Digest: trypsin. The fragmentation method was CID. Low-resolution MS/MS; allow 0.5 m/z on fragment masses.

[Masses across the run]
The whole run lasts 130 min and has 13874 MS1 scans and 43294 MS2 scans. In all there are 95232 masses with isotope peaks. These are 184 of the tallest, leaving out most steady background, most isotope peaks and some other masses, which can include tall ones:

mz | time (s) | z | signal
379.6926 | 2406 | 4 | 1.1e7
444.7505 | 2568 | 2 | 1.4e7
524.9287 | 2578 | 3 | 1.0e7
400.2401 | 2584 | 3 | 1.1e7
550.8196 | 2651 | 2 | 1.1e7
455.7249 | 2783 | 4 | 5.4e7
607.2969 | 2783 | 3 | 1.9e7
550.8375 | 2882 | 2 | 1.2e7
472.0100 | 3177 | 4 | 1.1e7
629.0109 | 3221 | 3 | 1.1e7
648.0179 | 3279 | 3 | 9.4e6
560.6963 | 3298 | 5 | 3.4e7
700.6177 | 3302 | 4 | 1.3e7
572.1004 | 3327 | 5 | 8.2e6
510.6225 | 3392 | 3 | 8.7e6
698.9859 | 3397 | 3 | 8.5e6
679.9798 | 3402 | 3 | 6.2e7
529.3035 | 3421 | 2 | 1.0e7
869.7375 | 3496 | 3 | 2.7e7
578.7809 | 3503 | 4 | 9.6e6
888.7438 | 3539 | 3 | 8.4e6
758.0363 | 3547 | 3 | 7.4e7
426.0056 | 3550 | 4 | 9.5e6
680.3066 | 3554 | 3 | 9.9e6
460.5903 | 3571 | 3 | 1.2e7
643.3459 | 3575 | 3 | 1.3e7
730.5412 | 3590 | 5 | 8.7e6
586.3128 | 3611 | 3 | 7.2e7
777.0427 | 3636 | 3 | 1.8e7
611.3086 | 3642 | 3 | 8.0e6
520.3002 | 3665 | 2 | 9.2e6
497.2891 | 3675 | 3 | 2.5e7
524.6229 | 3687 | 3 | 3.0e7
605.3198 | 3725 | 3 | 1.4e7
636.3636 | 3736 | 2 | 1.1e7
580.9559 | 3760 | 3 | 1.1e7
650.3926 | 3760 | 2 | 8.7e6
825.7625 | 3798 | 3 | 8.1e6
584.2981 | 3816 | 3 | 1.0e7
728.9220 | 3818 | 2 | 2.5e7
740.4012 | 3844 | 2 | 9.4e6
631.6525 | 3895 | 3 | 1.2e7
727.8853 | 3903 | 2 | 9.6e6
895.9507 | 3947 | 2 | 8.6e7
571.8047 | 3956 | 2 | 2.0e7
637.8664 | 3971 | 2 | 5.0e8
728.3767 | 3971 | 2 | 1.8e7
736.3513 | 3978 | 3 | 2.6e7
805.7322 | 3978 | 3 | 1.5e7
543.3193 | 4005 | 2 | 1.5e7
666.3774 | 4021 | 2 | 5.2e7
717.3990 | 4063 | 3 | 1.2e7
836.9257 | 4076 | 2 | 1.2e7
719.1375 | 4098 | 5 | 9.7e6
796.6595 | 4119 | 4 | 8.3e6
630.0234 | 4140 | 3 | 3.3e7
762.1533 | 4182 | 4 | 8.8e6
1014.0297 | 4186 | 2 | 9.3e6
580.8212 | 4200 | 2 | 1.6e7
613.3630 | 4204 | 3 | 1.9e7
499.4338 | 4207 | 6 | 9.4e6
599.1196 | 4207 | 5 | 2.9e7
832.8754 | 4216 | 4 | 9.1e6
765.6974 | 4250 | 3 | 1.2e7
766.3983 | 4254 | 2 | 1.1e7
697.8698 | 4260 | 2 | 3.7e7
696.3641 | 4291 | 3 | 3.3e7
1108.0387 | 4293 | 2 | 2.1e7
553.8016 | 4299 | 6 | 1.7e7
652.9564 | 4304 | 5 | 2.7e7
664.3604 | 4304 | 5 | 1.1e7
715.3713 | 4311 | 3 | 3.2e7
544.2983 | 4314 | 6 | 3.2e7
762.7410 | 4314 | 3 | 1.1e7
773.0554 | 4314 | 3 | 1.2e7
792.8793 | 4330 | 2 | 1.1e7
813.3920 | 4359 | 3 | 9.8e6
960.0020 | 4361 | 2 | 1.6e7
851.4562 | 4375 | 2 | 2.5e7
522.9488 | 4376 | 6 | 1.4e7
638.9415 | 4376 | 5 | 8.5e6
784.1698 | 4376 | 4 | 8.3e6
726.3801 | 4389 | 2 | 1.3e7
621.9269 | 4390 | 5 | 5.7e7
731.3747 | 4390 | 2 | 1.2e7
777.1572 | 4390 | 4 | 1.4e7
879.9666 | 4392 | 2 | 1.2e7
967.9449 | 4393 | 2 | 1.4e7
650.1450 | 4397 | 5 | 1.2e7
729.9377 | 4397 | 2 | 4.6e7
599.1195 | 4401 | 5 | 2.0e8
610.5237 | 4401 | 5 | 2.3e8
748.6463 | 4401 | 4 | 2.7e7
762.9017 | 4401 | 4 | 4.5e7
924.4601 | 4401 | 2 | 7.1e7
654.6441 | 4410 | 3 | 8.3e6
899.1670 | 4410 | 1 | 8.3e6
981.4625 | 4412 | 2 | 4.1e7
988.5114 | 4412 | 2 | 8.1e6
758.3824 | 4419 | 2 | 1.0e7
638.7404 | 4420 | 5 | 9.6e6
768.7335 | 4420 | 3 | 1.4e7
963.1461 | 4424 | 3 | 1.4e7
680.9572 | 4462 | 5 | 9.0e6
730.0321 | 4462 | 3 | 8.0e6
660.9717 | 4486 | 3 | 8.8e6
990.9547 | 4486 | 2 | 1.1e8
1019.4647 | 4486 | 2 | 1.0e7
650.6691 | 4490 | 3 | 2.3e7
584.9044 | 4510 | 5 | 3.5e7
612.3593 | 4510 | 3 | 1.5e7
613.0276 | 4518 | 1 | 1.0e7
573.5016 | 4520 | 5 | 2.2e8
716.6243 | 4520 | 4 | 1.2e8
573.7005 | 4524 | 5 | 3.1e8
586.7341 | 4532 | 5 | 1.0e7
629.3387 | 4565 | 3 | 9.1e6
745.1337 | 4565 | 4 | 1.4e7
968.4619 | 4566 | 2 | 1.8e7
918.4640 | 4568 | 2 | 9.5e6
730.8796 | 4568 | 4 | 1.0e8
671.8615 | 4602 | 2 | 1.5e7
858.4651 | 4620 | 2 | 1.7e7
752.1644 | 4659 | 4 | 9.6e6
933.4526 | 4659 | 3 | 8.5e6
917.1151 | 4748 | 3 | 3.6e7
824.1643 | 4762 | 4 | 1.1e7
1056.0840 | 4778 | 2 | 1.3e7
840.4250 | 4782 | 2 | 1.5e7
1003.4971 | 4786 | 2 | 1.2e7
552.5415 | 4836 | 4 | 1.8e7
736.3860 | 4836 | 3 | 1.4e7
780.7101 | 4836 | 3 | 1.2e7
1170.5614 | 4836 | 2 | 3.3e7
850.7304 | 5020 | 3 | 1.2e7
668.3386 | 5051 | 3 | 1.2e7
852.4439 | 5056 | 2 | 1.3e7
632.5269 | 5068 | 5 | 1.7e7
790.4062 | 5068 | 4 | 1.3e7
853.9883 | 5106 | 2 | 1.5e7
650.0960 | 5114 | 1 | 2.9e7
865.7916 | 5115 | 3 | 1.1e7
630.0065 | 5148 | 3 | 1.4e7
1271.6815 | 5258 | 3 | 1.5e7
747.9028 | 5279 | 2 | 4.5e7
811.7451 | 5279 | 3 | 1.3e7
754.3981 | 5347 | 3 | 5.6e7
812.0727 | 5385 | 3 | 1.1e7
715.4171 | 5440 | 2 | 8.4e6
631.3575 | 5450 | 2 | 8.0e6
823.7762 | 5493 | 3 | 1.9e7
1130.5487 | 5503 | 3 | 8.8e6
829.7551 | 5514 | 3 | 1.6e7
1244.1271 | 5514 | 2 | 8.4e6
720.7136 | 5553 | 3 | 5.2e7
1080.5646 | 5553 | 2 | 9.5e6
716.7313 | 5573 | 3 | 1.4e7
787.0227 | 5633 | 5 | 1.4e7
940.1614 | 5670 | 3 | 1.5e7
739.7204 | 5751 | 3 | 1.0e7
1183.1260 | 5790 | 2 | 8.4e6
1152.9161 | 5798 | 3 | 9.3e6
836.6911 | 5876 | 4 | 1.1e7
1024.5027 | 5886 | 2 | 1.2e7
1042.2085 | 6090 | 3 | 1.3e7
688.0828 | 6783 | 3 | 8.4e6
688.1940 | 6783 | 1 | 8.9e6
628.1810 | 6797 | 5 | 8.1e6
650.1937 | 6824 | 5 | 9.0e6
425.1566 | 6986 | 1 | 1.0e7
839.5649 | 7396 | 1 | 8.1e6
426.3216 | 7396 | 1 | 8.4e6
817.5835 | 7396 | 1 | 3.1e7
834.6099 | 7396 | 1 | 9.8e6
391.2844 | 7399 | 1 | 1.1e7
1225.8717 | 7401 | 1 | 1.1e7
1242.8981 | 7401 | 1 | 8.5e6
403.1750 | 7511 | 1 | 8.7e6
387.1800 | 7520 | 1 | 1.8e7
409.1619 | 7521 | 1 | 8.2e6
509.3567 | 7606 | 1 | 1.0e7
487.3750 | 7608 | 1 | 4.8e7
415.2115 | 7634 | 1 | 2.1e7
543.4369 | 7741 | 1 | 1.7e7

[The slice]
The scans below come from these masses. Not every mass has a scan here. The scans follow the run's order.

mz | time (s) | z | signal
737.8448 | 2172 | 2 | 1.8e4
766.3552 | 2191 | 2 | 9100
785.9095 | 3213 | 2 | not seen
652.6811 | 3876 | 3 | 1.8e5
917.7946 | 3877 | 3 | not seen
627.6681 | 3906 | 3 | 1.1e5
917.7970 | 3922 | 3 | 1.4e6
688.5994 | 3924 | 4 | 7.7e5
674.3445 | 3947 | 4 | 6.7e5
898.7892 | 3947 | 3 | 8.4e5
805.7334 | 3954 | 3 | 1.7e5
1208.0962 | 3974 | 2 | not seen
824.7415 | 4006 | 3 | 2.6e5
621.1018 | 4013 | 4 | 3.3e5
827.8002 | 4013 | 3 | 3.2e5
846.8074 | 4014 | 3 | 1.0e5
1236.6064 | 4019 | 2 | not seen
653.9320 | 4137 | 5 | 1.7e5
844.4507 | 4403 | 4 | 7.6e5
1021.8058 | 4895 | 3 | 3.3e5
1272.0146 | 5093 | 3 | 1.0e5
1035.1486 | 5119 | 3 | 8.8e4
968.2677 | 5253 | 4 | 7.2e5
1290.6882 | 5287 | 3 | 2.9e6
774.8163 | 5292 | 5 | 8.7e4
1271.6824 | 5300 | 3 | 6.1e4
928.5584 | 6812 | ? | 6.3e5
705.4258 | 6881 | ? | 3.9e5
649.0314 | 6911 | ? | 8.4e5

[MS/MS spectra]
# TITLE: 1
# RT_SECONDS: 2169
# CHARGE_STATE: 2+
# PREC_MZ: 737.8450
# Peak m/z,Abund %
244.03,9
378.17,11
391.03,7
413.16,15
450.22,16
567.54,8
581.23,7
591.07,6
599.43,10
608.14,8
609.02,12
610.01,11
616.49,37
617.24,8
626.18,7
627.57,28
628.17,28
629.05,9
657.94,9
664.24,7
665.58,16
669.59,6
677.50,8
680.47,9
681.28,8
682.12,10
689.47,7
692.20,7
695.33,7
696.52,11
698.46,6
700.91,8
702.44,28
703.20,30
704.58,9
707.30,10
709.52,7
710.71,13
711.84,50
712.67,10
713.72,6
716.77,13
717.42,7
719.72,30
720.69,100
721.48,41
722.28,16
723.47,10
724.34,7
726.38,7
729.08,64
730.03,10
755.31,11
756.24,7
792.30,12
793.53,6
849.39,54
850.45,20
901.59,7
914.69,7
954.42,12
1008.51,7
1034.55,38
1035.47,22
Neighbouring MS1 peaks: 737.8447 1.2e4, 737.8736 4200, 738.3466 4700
Top hit: GYGYGQGAGTLSTDK [99%]
Ion assignments: 413.16 is a4+, 450.22 is y4+, 599.43 is y12++, 626.18 is b6+, 664.24 is y6+, 709.52 is y14++, 726.38 is a8+, 729.08 is precursor-H2O++, 792.30 is y8+, 849.39 is y9+, 850.45 is y9+ 13C, 1008.51 is b11-NH3+, 1034.55 is y11+, 1035.47 is y11+ 13C

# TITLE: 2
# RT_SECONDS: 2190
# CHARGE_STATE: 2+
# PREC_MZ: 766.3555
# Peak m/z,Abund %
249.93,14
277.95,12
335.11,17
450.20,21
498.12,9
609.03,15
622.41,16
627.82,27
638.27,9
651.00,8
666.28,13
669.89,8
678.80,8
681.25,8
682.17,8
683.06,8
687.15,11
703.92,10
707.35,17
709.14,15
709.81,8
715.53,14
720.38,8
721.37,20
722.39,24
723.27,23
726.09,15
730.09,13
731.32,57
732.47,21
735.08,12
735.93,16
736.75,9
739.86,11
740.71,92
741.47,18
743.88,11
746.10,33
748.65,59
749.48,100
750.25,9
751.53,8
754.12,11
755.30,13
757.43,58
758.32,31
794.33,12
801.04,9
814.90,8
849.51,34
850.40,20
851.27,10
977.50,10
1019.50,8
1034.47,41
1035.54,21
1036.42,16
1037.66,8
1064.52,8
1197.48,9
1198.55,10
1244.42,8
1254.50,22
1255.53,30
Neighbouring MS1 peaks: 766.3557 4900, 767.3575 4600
Against scan 1, the neutral mass is about 57.02 Da heavier. Shared peaks include that scan's y4+, y9+, y11+ and y14++. Shifted by that mass, divided by the ion's charge: scan 1's y6+ to 721.37 (y7+ here), y12++ to 627.82 (y13++ here).
Top hit: [+57.0215]-GYGYGQGAGTLSTDK [80%]
Ion assignments: 277.95 is b2+, 335.11 is b3+, 450.20 is y4+, 498.12 is b4+, 627.82 is y13++, 666.28 is b6-NH3+, 709.81 is y14++, 721.37 is y7+, 757.43 is precursor-H2O++, 794.33 is b8-NH3+, 849.51 is y9+, 850.40 is y9+ 13C, 977.50 is y10+, 1034.47 is y11+, 1035.54 is y11+ 13C, 1064.52 is b11-H2O+, 1197.48 is y12+, 1254.50 is y13+

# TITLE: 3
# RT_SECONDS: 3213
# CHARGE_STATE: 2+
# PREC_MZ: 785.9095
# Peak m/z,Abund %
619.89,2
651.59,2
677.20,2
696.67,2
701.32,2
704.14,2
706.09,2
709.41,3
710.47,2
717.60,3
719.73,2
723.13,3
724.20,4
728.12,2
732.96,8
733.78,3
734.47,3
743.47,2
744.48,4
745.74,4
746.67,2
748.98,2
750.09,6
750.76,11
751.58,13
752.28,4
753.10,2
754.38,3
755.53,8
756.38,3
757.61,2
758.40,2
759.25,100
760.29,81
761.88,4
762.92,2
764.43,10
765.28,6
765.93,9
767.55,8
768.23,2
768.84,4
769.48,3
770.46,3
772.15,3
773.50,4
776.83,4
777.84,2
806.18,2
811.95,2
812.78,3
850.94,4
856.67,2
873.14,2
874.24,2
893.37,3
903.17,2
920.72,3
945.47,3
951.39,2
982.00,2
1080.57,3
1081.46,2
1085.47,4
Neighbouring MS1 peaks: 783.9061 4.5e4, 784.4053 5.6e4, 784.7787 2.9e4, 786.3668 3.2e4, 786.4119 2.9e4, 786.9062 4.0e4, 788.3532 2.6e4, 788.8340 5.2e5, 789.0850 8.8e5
Top hit: IRNPWGQVEWTGK [90%]
Ion assignments: 951.39 is b8+, 1080.57 is b9+, 1081.46 is b9+ 13C

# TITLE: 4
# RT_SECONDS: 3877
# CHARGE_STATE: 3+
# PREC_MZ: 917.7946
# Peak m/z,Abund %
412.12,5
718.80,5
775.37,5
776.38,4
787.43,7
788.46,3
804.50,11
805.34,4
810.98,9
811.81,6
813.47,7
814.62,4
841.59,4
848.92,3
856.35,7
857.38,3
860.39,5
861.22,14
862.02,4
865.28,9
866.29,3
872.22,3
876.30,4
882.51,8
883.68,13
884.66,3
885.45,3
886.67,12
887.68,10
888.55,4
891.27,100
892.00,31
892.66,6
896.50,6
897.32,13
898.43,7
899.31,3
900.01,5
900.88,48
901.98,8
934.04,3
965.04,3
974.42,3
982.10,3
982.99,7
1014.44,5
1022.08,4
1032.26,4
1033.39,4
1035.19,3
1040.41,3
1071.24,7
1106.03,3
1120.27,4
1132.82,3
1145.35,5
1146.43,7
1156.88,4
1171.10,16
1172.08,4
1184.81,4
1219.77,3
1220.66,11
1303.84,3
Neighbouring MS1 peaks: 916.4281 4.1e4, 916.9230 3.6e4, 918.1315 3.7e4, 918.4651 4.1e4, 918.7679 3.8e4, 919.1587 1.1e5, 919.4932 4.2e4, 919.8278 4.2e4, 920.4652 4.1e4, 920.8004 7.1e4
Top hit: [+57.0215]-ALEATTEHIRQELAVFC[+57.0215]SPEPPAK [15%]; else ALEATTEH[+57.0215]IRQELAVFC[+57.0215]SPEPPAK [15%]
The fragments leave the site open.
Ion assignments under the best match: 412.12 is y4+, 810.98 is b14++, 865.28 is y15++, 882.51 is a8+, 885.45 is y8+, 934.04 is b16++, 1106.03 is b19++

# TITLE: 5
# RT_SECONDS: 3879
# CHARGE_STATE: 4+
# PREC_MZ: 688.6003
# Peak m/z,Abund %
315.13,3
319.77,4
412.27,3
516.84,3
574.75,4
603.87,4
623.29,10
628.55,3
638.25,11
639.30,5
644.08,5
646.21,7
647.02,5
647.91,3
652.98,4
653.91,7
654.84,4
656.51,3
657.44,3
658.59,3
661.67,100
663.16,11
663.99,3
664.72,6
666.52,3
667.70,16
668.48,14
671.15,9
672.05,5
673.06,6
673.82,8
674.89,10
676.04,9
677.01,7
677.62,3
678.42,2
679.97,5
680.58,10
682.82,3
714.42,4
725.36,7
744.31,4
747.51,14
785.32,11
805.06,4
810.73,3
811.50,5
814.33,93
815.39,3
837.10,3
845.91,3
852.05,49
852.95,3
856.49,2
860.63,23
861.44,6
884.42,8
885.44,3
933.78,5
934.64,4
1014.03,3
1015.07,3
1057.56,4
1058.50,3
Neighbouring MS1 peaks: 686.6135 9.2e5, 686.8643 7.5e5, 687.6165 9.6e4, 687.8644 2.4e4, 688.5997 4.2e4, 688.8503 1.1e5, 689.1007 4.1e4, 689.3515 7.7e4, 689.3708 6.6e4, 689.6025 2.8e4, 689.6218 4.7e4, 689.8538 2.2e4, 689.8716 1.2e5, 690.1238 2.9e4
Top hit: [+57.0215]-ALEATTEHIRQELAVFC[+57.0215]SPEPPAK [30%]; else ALEATTEH[+57.0215]IRQELAVFC[+57.0215]SPEPPAK [15%]; else ALEATTEHIRQE[+57.0215]LAVFC[+57.0215]SPEPPAK [10%]; else ALE[+57.0215]ATTEHIRQELAVFC[+57.0215]SPEPPAK [5%]
The fragments leave the site open.
Ion assignments under the best match: 315.13 is y3+, 412.27 is y4+, 623.29 is b16+++, 638.25 is y6+, 639.30 is y6+ 13C, 725.36 is y7+, 860.63 is b15++, 1014.03 is b17++, 1057.56 is b18++

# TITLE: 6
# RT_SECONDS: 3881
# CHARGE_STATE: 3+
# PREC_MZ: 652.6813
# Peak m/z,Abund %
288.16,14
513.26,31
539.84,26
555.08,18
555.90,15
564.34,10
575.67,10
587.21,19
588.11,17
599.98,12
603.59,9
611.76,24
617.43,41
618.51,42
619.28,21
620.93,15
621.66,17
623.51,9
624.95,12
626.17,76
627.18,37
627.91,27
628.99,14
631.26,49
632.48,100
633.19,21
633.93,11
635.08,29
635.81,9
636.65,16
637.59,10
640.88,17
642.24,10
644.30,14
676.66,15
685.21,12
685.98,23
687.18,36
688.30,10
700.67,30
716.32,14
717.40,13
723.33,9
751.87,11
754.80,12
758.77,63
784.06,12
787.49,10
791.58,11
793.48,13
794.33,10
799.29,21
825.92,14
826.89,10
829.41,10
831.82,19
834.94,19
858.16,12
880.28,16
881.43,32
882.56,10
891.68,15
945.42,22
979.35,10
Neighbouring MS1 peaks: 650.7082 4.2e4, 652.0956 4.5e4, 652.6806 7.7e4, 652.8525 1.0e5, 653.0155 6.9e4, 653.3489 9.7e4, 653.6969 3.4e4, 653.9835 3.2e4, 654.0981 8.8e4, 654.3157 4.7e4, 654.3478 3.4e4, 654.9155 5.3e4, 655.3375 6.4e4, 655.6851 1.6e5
Top hit: ELQSQGRQEALEWLIR [99%]
Ion assignments: 288.16 is y2+, 564.34 is b10++, 587.21 is y4+, 620.93 is b11++, 716.32 is y5+, 793.48 is y13++, 799.29 is b7+, 829.41 is y6+, 834.94 is b14++, 891.68 is b15++

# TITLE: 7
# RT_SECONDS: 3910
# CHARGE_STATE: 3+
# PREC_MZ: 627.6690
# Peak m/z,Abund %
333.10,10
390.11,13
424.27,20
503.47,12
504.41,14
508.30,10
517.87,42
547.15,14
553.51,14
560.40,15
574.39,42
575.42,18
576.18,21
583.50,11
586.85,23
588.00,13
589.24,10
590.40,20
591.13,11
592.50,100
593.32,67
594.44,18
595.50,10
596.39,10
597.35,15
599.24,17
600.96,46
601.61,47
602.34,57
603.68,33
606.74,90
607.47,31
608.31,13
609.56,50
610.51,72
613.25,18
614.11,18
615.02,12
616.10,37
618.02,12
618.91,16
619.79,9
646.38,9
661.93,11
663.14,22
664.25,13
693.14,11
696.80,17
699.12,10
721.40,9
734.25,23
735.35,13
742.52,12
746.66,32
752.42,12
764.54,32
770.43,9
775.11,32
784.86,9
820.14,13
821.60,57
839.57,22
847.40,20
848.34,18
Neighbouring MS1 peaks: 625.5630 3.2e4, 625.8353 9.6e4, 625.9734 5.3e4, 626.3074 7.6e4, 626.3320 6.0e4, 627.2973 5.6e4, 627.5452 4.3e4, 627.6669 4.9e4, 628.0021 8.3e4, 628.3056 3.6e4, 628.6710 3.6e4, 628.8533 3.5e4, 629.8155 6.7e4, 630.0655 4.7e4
Top hit: VSHALAEGLGVIAC[+57.0215]IGE[+57.0215]K [65%]; else VSHALAEGLGVIAC[+57.0215]IGEK[+57.0215] [10%]
The fragments leave the site open.
Ion assignments under the best match: 333.10 is y2+, 390.11 is y3+, 508.30 is b5+, 517.87 is b11++, 574.39 is b12++, 663.14 is y5+, 734.25 is y6+, 735.35 is y6+ 13C, 746.66 is b15++, 775.11 is b16++, 847.40 is y7+

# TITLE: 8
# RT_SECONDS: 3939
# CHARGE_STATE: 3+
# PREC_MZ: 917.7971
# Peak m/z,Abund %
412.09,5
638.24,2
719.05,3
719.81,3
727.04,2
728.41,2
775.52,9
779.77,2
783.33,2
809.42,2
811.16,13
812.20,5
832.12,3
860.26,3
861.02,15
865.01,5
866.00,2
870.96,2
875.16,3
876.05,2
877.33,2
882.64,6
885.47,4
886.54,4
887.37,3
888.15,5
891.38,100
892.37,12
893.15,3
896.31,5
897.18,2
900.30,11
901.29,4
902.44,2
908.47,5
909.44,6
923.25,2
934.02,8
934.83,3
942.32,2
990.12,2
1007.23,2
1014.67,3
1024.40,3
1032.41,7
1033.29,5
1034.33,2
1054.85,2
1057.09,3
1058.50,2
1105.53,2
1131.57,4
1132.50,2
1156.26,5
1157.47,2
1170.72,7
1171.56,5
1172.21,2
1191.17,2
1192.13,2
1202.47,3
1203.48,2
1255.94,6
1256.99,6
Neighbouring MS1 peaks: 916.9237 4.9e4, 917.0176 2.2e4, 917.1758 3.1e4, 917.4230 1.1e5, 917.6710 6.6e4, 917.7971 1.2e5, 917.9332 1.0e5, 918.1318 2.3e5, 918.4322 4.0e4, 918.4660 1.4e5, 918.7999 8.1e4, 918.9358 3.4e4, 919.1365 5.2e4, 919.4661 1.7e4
Top hit: [+57.0215]-ALEATTEHIRQELAVFC[+57.0215]SPEPPAK [65%]
Ion assignments: 412.09 is y4+, 775.52 is b13++, 811.16 is b14++, 865.01 is y15++, 885.47 is y8+, 934.02 is b16++, 990.12 is y17++, 1032.41 is y9+, 1033.29 is y9+ 13C, 1131.57 is y10+, 1132.50 is y10+ 13C, 1170.72 is b20++, 1191.17 is y21++, 1202.47 is y11+, 1203.48 is y11+ 13C

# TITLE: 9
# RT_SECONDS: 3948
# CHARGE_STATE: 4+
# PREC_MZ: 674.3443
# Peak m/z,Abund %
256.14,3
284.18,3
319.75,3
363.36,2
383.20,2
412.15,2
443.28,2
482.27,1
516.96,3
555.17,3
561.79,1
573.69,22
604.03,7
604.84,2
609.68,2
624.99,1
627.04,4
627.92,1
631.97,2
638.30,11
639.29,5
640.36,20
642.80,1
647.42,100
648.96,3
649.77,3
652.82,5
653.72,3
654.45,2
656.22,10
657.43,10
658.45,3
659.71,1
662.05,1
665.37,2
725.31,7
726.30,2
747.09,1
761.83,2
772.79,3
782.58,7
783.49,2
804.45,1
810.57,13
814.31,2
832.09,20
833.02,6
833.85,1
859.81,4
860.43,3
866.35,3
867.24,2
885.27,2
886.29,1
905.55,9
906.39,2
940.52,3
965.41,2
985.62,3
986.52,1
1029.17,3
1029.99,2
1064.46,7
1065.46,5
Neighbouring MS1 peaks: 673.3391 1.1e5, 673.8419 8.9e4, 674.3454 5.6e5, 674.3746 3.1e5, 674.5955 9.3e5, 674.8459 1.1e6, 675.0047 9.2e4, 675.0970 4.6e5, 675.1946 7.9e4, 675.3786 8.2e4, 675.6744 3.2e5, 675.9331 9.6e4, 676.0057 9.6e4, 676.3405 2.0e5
Top hit: ALEATTEHIRQELAVFC[+57.0215]SPEPPAK [90%]
Ion assignments: 319.75 is y6++, 443.28 is y8++, 638.30 is y6+, 639.29 is y6+ 13C, 725.31 is y7+, 726.30 is y7+ 13C, 782.58 is b14++, 832.09 is b15++, 905.55 is b16++, 985.62 is b17++, 1029.17 is b18++

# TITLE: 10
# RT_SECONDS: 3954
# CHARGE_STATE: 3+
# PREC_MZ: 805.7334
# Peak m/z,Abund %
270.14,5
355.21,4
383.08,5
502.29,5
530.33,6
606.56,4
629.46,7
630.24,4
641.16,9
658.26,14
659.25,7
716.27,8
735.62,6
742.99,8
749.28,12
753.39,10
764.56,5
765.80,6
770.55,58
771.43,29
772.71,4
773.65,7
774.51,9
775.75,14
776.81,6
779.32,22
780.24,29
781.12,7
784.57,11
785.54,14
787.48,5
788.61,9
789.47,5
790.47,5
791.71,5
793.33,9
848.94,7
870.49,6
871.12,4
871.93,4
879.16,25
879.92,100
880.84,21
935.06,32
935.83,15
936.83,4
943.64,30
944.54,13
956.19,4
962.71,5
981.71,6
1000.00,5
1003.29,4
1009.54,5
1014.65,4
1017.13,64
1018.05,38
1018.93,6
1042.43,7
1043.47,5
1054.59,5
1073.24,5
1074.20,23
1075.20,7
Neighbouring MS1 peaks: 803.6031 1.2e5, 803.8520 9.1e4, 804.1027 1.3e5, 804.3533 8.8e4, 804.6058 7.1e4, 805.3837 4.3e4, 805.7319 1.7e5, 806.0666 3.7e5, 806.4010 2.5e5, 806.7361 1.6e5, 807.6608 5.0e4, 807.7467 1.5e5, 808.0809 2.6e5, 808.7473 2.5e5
Top hit: LGVLFQPDSFVHGNSGAGNNWAK [90%]
Ion assignments: 270.14 is b3+, 530.33 is b5+, 658.26 is b6+, 659.25 is b6+ 13C, 716.27 is y20+++, 749.28 is y21+++, 773.65 is y15++, 870.49 is b8+, 879.16 is y17++, 943.64 is y18++, 1017.13 is y19++

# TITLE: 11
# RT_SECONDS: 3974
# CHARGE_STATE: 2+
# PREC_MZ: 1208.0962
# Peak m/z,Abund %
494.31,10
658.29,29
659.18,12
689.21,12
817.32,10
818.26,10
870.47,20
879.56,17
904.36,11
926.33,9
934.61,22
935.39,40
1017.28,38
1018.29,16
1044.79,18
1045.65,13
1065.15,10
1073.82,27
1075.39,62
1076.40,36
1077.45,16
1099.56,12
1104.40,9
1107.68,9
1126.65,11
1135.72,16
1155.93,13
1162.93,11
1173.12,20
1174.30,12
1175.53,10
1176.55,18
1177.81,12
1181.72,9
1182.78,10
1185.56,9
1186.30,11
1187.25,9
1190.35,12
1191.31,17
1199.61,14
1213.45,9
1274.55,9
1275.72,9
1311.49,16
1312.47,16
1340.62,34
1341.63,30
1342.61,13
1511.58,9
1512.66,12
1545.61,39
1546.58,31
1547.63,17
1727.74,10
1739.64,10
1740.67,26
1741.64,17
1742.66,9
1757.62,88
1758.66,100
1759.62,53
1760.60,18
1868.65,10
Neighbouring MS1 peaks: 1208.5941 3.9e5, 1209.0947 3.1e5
Same neutral mass as scan 10, in a different charge state and at about the same time. Recurring here: scan 10's b6+, b8+, y17++ and y19++.
Top hit: LGVLFQPDSFVHGNSGAGNNWAK [99%]
Ion assignments: 658.29 is b6+, 659.18 is b6+ 13C, 689.21 is y6+, 817.32 is y8+, 870.47 is b8+, 879.56 is y17++, 904.36 is y9+, 1017.28 is y19++, 1075.39 is y11+, 1076.40 is y11+ 13C, 1099.56 is b21++, 1104.40 is b10+, 1185.56 is b11-H2O+, 1311.49 is y13+, 1312.47 is y13+ 13C, 1340.62 is b12+, 1341.63 is b12+ 13C, 1511.58 is b14+, 1545.61 is y15+, 1546.58 is y15+ 13C, 1740.67 is y17-NH3+, 1741.64 is y17-NH3+ 13C, 1757.62 is y17+, 1758.66 is y17+ 13C

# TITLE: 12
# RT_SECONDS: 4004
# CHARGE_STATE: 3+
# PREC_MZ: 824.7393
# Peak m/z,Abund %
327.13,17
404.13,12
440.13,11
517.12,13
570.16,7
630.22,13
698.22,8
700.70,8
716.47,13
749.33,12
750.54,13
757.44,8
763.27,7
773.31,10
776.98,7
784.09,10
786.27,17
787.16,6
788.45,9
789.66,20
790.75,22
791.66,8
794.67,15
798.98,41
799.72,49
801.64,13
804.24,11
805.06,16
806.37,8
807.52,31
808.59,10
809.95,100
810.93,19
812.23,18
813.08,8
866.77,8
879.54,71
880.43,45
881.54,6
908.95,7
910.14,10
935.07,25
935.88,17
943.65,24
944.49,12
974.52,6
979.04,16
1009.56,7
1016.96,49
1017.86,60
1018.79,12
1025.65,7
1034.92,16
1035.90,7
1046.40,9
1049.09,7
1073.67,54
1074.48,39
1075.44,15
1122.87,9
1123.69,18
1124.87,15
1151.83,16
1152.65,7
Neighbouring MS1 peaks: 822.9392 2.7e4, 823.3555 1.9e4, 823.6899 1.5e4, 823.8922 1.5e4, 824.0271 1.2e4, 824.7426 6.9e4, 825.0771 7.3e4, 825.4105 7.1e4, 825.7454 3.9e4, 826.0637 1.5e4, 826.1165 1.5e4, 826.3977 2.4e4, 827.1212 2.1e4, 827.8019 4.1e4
Relative to scan 10, this peptide measures about 57.02 Da heavier. Shared peaks include scan 10's y15++, y17++, y18++ and y19++. Moved by the same mass: that scan's b3+ to 327.13.
Top hit: [+57.0215]-LGVLFQPDSFVHGNSGAGNNWAK [80%]
Ion assignments: 327.13 is b3+, 404.13 is y3+, 440.13 is b4+, 773.31 is y15++, 812.23 is b7+, 813.08 is b7+ 13C, 879.54 is y17++, 943.65 is y18++, 1016.96 is y19++, 1034.92 is b20++, 1073.67 is y20++, 1122.87 is y21++, 1151.83 is y22++

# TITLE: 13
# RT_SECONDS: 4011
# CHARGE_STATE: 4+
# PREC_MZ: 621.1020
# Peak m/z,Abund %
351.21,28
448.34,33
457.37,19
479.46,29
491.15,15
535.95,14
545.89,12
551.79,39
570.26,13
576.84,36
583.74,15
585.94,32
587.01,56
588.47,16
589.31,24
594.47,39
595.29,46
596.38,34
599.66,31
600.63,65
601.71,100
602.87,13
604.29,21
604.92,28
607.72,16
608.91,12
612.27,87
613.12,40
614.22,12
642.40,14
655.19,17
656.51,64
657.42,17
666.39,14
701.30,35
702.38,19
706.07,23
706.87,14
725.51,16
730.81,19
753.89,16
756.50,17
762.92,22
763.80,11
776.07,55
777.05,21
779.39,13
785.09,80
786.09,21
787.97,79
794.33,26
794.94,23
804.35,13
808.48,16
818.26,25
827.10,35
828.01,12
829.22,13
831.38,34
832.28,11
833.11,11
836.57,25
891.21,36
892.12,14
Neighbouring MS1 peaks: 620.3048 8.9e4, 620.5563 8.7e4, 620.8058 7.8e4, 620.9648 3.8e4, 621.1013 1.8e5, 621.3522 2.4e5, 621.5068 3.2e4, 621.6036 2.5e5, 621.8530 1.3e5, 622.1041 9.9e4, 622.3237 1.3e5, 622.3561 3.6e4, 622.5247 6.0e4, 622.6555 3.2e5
Top hit: KNPMVETLGTVLQLKQPLNTTR [99%]
Ion assignments: 457.37 is b8++, 491.15 is y4+, 551.79 is b15+++, 570.26 is b5+, 585.94 is b11++, 594.47 is b16+++, 595.29 is y16+++, 604.29 is y5+, 642.40 is b12++, 656.51 is y11++, 701.30 is y6+, 702.38 is y6+ 13C, 706.07 is y12++, 756.50 is y13++, 762.92 is b14++, 785.09 is y14++, 827.10 is b15++, 891.21 is b16++

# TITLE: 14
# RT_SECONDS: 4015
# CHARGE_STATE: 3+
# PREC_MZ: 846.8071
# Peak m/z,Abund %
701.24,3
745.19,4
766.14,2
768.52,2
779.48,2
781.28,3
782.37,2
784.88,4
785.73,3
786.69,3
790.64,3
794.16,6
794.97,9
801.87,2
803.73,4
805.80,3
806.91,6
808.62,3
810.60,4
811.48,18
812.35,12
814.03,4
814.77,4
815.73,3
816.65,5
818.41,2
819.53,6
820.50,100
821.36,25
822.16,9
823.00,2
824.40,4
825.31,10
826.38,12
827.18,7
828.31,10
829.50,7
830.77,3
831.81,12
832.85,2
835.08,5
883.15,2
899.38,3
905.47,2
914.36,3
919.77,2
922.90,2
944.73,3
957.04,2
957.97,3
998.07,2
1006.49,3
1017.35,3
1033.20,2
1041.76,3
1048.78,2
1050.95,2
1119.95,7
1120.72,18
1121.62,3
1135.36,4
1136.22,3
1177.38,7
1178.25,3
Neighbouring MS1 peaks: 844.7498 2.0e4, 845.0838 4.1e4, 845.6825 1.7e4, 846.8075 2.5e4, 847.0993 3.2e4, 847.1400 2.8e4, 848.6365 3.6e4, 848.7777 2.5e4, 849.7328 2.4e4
Top hit: [+57.0215]-KNPMVETLGTVLQLKQPLNTTR [25%]; else K[+57.0215]NPMVETLGTVLQLKQPLNTTR [10%]
The fragments leave the site open.
Ion assignments under the best match: 811.48 is y7-H2O+, 812.35 is y7-H2O+ 13C

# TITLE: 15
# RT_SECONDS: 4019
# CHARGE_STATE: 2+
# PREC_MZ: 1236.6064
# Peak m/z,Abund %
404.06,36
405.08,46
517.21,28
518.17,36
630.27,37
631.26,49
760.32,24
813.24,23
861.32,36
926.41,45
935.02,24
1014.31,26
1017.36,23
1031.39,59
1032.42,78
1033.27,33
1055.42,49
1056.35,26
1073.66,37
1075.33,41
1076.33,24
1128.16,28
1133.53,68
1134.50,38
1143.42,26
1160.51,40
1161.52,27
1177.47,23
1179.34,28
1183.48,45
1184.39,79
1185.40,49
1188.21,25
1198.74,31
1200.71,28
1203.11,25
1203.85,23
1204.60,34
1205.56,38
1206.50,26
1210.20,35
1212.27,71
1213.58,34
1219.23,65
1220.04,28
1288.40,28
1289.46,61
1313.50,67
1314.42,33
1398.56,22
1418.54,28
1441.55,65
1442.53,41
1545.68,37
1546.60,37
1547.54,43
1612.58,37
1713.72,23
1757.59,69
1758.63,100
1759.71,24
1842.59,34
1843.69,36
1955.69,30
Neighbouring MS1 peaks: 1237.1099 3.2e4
Relative to scan 11, this peptide measures about 57.02 Da heavier. The peaks in common include that scan's y11+, y15+, y17+ and y19++. Moved by the same mass, divided by the ion's charge: that scan's b21++ to 1128.16.
Top hit: [+57.0215]-LGVLFQPDSFVHGNSGAGNNWAK [60%]
Ion assignments: 404.06 is y3+, 518.17 is y4+, 760.32 is y7+, 1014.31 is b9+, 1017.36 is y19++, 1073.66 is y20++, 1075.33 is y11+, 1076.33 is y11+ 13C, 1128.16 is b21++, 1143.42 is b10-H2O+, 1212.27 is y12+, 1545.68 is y15+, 1546.60 is y15+ 13C, 1757.59 is y17+

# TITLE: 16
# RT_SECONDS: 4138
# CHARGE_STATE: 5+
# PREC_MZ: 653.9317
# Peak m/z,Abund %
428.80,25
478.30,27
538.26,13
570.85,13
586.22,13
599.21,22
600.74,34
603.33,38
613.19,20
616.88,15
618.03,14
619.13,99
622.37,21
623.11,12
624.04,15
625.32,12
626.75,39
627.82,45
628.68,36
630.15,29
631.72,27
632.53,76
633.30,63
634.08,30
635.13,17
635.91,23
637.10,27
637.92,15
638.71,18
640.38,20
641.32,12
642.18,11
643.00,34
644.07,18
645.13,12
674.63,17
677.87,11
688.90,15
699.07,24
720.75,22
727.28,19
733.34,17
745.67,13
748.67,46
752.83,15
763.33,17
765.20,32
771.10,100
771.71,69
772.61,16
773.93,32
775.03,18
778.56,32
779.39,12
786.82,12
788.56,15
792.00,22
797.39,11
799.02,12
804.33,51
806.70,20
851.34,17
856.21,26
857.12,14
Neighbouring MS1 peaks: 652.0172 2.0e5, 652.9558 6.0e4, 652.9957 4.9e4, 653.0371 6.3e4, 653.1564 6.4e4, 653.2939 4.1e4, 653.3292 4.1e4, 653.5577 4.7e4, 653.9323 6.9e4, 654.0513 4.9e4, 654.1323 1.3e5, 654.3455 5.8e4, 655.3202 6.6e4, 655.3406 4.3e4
Top hit: HQAFENEVN[+0.9840]GRAEQVDGVINLGNSLIERR [80%]; else HQAFEN[+0.9840]EVNGRAEQVDGVINLGNSLIERR [5%]
The fragments leave the site open.
Ion assignments under the best match: 613.19 is b5+, 727.28 is b6+, 778.56 is y14++, 804.33 is y22+++, 856.21 is b15++ or b7+

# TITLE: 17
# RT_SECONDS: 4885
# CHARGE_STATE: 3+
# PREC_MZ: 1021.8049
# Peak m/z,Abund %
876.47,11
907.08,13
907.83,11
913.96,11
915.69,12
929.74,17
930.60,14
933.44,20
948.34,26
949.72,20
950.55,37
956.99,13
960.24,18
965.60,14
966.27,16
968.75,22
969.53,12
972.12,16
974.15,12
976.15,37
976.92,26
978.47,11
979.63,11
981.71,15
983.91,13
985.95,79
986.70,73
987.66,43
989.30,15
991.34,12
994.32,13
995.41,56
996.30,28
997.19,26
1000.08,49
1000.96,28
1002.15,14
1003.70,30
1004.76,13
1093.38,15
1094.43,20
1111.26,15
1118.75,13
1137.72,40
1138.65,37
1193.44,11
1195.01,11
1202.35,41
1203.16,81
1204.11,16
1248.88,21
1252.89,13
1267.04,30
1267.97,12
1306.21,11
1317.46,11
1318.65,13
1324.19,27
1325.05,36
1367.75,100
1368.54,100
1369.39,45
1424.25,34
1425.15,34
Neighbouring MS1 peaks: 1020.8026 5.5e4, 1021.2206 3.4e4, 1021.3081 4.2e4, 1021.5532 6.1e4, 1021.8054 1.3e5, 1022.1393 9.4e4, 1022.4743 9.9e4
Top hit: TNISDEESEQATEM[+15.9949]LVHNAQNLMQSVK picked at isotope +1 [50%]; else TNISDEESEQATEM[+15.9949]LVHNAQN[+0.9840]LMQSVK [5%]; else TN[+0.9840]ISDEESEQATEM[+15.9949]LVHNAQNLMQSVK [5%]
Ion assignments under the best match: 876.47 is b8+, 965.60 is y17++, 1137.72 is y20++, 1202.35 is y21++, 1324.19 is y23++, 1367.75 is y24++, 1368.54 is y12+, 1369.39 is y12+ 13C, 1424.25 is y25++

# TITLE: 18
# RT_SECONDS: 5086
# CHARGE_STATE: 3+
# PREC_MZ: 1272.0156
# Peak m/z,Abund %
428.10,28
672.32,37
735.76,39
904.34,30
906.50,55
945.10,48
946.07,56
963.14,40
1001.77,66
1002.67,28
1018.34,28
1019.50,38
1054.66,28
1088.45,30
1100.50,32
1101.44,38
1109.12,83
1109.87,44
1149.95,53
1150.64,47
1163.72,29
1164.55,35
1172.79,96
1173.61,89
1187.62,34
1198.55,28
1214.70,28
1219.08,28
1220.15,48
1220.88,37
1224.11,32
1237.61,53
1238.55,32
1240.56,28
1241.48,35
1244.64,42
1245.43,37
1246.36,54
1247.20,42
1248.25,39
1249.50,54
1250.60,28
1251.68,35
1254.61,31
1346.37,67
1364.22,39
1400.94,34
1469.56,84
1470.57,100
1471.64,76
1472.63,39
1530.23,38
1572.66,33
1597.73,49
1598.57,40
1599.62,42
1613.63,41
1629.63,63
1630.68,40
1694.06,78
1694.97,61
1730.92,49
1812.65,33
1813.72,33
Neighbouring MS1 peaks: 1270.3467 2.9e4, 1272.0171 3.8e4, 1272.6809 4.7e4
Top hit: LLIHIPGQSQPSDLLYILDVQPQGGLLC[+57.0215]STQPSPK picked at isotope +1 [75%]; else LLIHIPGQSQPSDLLYILDVQPQ[+0.9840]GGLLC[+57.0215]STQPSPK [5%]
Ion assignments under the best match: 428.10 is y4+, 904.34 is y8+, 906.50 is y17++, 945.10 is b17++, 963.14 is y18++, 1001.77 is b18++, 1019.50 is y19++, 1101.44 is y20++, 1163.72 is b21-H2O++, 1172.79 is b21++, 1187.62 is y11+, 1244.64 is y12+, 1469.56 is y14+, 1597.73 is y15+, 1598.57 is y15+ 13C, 1629.63 is b30++

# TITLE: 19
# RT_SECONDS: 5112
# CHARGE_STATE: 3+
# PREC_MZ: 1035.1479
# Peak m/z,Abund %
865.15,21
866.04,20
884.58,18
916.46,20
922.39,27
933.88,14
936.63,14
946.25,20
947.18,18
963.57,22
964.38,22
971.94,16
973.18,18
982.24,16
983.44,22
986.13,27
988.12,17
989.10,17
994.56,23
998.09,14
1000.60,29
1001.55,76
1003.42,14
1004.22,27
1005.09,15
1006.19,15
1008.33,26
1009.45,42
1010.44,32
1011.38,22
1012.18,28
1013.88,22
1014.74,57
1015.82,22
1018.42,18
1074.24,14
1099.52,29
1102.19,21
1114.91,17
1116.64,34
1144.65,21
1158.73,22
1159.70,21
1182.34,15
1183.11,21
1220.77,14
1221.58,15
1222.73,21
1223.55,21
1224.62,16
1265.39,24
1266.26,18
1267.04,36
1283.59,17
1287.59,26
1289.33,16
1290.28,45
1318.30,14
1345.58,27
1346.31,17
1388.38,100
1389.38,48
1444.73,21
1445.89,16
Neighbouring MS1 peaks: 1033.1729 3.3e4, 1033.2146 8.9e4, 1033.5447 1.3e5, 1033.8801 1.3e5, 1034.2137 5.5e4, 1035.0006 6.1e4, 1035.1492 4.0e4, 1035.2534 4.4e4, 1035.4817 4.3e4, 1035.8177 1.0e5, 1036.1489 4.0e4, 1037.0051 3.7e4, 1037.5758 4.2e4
Top hit: TNISDEESEQATEMLVH[+57.0215]NAQNLMQSVK [15%]; else TNISDEESEQATEM[+57.0215]LVHNAQNLMQSVK [5%]; else TNISDEESEQATE[+57.0215]MLVHNAQNLMQSVK [5%]
The fragments leave the site open.
Ion assignments under the best match: 986.13 is y17++, 1001.55 is y26+++ or y9-NH3+, 1018.42 is y9+, 1222.73 is y21++, 1287.59 is b12-H2O+ or y22++, 1388.38 is y24++, 1444.73 is y25++

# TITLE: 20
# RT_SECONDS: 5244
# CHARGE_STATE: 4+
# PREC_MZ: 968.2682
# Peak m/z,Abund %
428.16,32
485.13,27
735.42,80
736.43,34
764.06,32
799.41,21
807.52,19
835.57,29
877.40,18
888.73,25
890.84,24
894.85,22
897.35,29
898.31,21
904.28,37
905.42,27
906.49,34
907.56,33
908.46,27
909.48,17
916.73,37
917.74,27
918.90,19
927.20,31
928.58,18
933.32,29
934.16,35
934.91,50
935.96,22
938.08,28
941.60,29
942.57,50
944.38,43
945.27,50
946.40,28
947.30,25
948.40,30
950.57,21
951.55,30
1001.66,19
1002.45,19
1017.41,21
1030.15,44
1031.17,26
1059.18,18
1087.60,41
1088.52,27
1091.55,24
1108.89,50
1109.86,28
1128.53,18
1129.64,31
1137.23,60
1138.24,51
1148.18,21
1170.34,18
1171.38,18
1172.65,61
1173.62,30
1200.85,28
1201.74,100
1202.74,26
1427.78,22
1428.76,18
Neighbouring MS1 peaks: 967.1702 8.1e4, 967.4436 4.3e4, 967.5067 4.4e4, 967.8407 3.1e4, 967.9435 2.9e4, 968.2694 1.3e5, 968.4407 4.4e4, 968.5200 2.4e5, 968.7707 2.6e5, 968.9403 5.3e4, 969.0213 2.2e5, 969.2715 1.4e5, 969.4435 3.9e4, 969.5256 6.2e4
Top hit: no confident match

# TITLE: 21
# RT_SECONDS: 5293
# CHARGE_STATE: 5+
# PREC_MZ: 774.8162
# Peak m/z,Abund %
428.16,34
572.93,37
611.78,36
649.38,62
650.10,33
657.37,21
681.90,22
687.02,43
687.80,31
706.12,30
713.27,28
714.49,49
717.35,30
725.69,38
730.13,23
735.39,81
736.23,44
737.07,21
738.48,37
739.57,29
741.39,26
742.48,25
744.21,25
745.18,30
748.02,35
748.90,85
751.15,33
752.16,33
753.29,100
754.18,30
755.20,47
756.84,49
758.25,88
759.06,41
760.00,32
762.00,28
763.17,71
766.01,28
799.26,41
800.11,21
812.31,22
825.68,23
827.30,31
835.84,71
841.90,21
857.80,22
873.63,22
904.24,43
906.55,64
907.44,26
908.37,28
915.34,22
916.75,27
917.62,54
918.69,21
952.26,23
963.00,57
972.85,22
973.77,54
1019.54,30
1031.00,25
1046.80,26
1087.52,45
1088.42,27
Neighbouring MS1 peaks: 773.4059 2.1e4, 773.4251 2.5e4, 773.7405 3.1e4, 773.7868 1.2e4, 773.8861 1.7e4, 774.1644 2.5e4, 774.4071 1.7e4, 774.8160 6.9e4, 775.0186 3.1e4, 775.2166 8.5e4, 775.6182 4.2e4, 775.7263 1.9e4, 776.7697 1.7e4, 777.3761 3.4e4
Top hit: [+57.0215]-LLIHIPGQSQPSDLLYILDVQPQGGLLC[+57.0215]STQPSPK [15%]; else LLIH[+57.0215]IPGQSQPSDLLYILDVQPQGGLLC[+57.0215]STQPSPK [10%]
The fragments leave the site open.
Ion assignments under the best match: 428.16 is y4+, 572.93 is b10++, 657.37 is y6+, 744.21 is y7+, 904.24 is y8+, 906.55 is y17++, 963.00 is y18++, 973.77 is b17++, 1019.54 is y19++, 1087.52 is b19++

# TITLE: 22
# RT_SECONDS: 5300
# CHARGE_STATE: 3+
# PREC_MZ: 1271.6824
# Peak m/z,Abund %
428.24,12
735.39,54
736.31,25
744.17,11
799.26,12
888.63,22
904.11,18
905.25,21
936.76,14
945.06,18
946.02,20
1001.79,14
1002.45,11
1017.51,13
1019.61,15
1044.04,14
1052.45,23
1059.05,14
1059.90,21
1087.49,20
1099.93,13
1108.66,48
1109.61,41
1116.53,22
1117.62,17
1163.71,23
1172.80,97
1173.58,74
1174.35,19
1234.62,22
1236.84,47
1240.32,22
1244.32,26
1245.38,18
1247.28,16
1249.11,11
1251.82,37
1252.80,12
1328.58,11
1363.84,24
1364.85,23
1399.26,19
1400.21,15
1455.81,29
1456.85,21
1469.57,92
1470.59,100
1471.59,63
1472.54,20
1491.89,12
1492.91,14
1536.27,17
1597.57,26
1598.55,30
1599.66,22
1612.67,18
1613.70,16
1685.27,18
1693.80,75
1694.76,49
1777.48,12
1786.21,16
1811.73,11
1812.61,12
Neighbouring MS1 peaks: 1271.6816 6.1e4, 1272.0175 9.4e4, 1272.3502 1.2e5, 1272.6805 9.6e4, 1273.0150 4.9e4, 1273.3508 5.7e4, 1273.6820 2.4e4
Top hit: LLIHIPGQSQPSDLLYILDVQPQGGLLC[+57.0215]STQPSPK [90%]
Ion assignments: 428.24 is y4+, 735.39 is y14++, 744.17 is y7+, 799.26 is y15++, 888.63 is b16++, 904.11 is y8+, 945.06 is b17++, 1001.79 is b18++, 1017.51 is y9+, 1019.61 is y19++, 1059.05 is b19++, 1087.49 is b10+, 1108.66 is b20++, 1163.71 is b21-H2O++, 1172.80 is b21++, 1244.32 is y12+, 1245.38 is y12+ 13C, 1363.84 is y25++, 1469.57 is y14+, 1597.57 is y15+, 1598.55 is y15+ 13C, 1612.67 is b15+, 1613.70 is b15+ 13C, 1693.80 is b31++, 1811.73 is y17+, 1812.61 is y17+ 13C

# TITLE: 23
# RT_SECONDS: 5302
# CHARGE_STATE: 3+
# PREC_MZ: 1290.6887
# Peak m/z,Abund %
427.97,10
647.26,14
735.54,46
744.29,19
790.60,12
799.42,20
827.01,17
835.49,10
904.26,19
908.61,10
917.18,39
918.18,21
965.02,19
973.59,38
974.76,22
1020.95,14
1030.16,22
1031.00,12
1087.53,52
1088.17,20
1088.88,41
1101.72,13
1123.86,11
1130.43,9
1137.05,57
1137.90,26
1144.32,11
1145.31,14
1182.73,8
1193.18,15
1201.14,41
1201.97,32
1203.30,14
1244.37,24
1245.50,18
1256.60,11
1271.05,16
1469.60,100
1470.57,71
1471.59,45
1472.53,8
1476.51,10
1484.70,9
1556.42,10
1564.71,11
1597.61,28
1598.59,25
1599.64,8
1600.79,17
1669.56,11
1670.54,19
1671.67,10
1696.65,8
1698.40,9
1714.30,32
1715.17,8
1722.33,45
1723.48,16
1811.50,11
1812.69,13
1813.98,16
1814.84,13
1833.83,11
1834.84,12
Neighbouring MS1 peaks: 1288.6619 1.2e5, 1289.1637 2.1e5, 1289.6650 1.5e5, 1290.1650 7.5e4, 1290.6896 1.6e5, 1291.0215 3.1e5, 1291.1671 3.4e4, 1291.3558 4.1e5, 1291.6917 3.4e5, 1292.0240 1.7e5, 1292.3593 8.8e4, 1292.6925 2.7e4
Top hit: LLIH[+57.0215]IPGQSQPSDLLYILDVQPQGGLLC[+57.0215]STQPSPK [35%]; else [+57.0215]-LLIHIPGQSQPSDLLYILDVQPQGGLLC[+57.0215]STQPSPK [20%]
The fragments leave the site open.
Ion assignments under the best match: 427.97 is y4+, 647.26 is b5+, 735.54 is y14++, 744.29 is y7+ or b6+, 799.42 is y15++, 835.49 is b15++, 904.26 is y8+, 917.18 is b16++, 973.59 is b17++, 1020.95 is b18-H2O++, 1030.16 is b18++, 1087.53 is b19++, 1130.43 is y10+, 1137.05 is b20++, 1144.32 is b10+, 1201.14 is b21++, 1244.37 is y12+, 1245.50 is y12+ 13C, 1469.60 is y14+, 1470.57 is y14+ 13C, 1597.61 is y15+, 1598.59 is y15+ 13C, 1696.65 is y16+, 1722.33 is b31++, 1813.98 is b33++

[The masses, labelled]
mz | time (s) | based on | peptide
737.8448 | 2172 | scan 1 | GYGYGQGAGTLSTDK
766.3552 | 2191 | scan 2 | [+57.0215]-GYGYGQGAGTLSTDK (uncertain)
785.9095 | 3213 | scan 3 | IRNPWGQVEWTGK
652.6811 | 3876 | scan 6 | ELQSQGRQEALEWLIR
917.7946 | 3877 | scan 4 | [+57.0215]-ALEATTEHIRQELAVFC[+57.0215]SPEPPAK (only a guess)
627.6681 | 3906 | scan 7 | VSHALAEGLGVIAC[+57.0215]IGE[+57.0215]K (uncertain)
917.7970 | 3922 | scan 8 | [+57.0215]-ALEATTEHIRQELAVFC[+57.0215]SPEPPAK (uncertain)
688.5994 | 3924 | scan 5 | [+57.0215]-ALEATTEHIRQELAVFC[+57.0215]SPEPPAK (only a guess)
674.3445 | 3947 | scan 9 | ALEATTEHIRQELAVFC[+57.0215]SPEPPAK
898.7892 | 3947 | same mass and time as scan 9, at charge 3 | ALEATTEHIRQELAVFC[+57.0215]SPEPPAK
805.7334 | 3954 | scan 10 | LGVLFQPDSFVHGNSGAGNNWAK
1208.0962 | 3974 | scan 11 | LGVLFQPDSFVHGNSGAGNNWAK
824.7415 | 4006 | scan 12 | [+57.0215]-LGVLFQPDSFVHGNSGAGNNWAK (uncertain)
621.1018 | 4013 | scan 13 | KNPMVETLGTVLQLKQPLNTTR
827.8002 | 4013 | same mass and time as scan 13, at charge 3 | KNPMVETLGTVLQLKQPLNTTR
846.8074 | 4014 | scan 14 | [+57.0215]-KNPMVETLGTVLQLKQPLNTTR (only a guess)
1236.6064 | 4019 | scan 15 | [+57.0215]-LGVLFQPDSFVHGNSGAGNNWAK (uncertain)
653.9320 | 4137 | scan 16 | HQAFENEVN[+0.9840]GRAEQVDGVINLGNSLIERR (site uncertain)
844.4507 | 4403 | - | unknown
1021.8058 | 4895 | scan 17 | TNISDEESEQATEM[+15.9949]LVHNAQNLMQSVK picked at isotope +1 (only a guess)
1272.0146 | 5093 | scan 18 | LLIHIPGQSQPSDLLYILDVQPQGGLLC[+57.0215]STQPSPK picked at isotope +1 (uncertain)
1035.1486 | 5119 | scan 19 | TNISDEESEQATEMLVH[+57.0215]NAQNLMQSVK (only a guess)
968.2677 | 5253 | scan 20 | unknown
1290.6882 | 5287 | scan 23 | LLIH[+57.0215]IPGQSQPSDLLYILDVQPQGGLLC[+57.0215]STQPSPK (only a guess)
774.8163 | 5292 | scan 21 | [+57.0215]-LLIHIPGQSQPSDLLYILDVQPQGGLLC[+57.0215]STQPSPK (only a guess)
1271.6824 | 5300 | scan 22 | LLIHIPGQSQPSDLLYILDVQPQGGLLC[+57.0215]STQPSPK
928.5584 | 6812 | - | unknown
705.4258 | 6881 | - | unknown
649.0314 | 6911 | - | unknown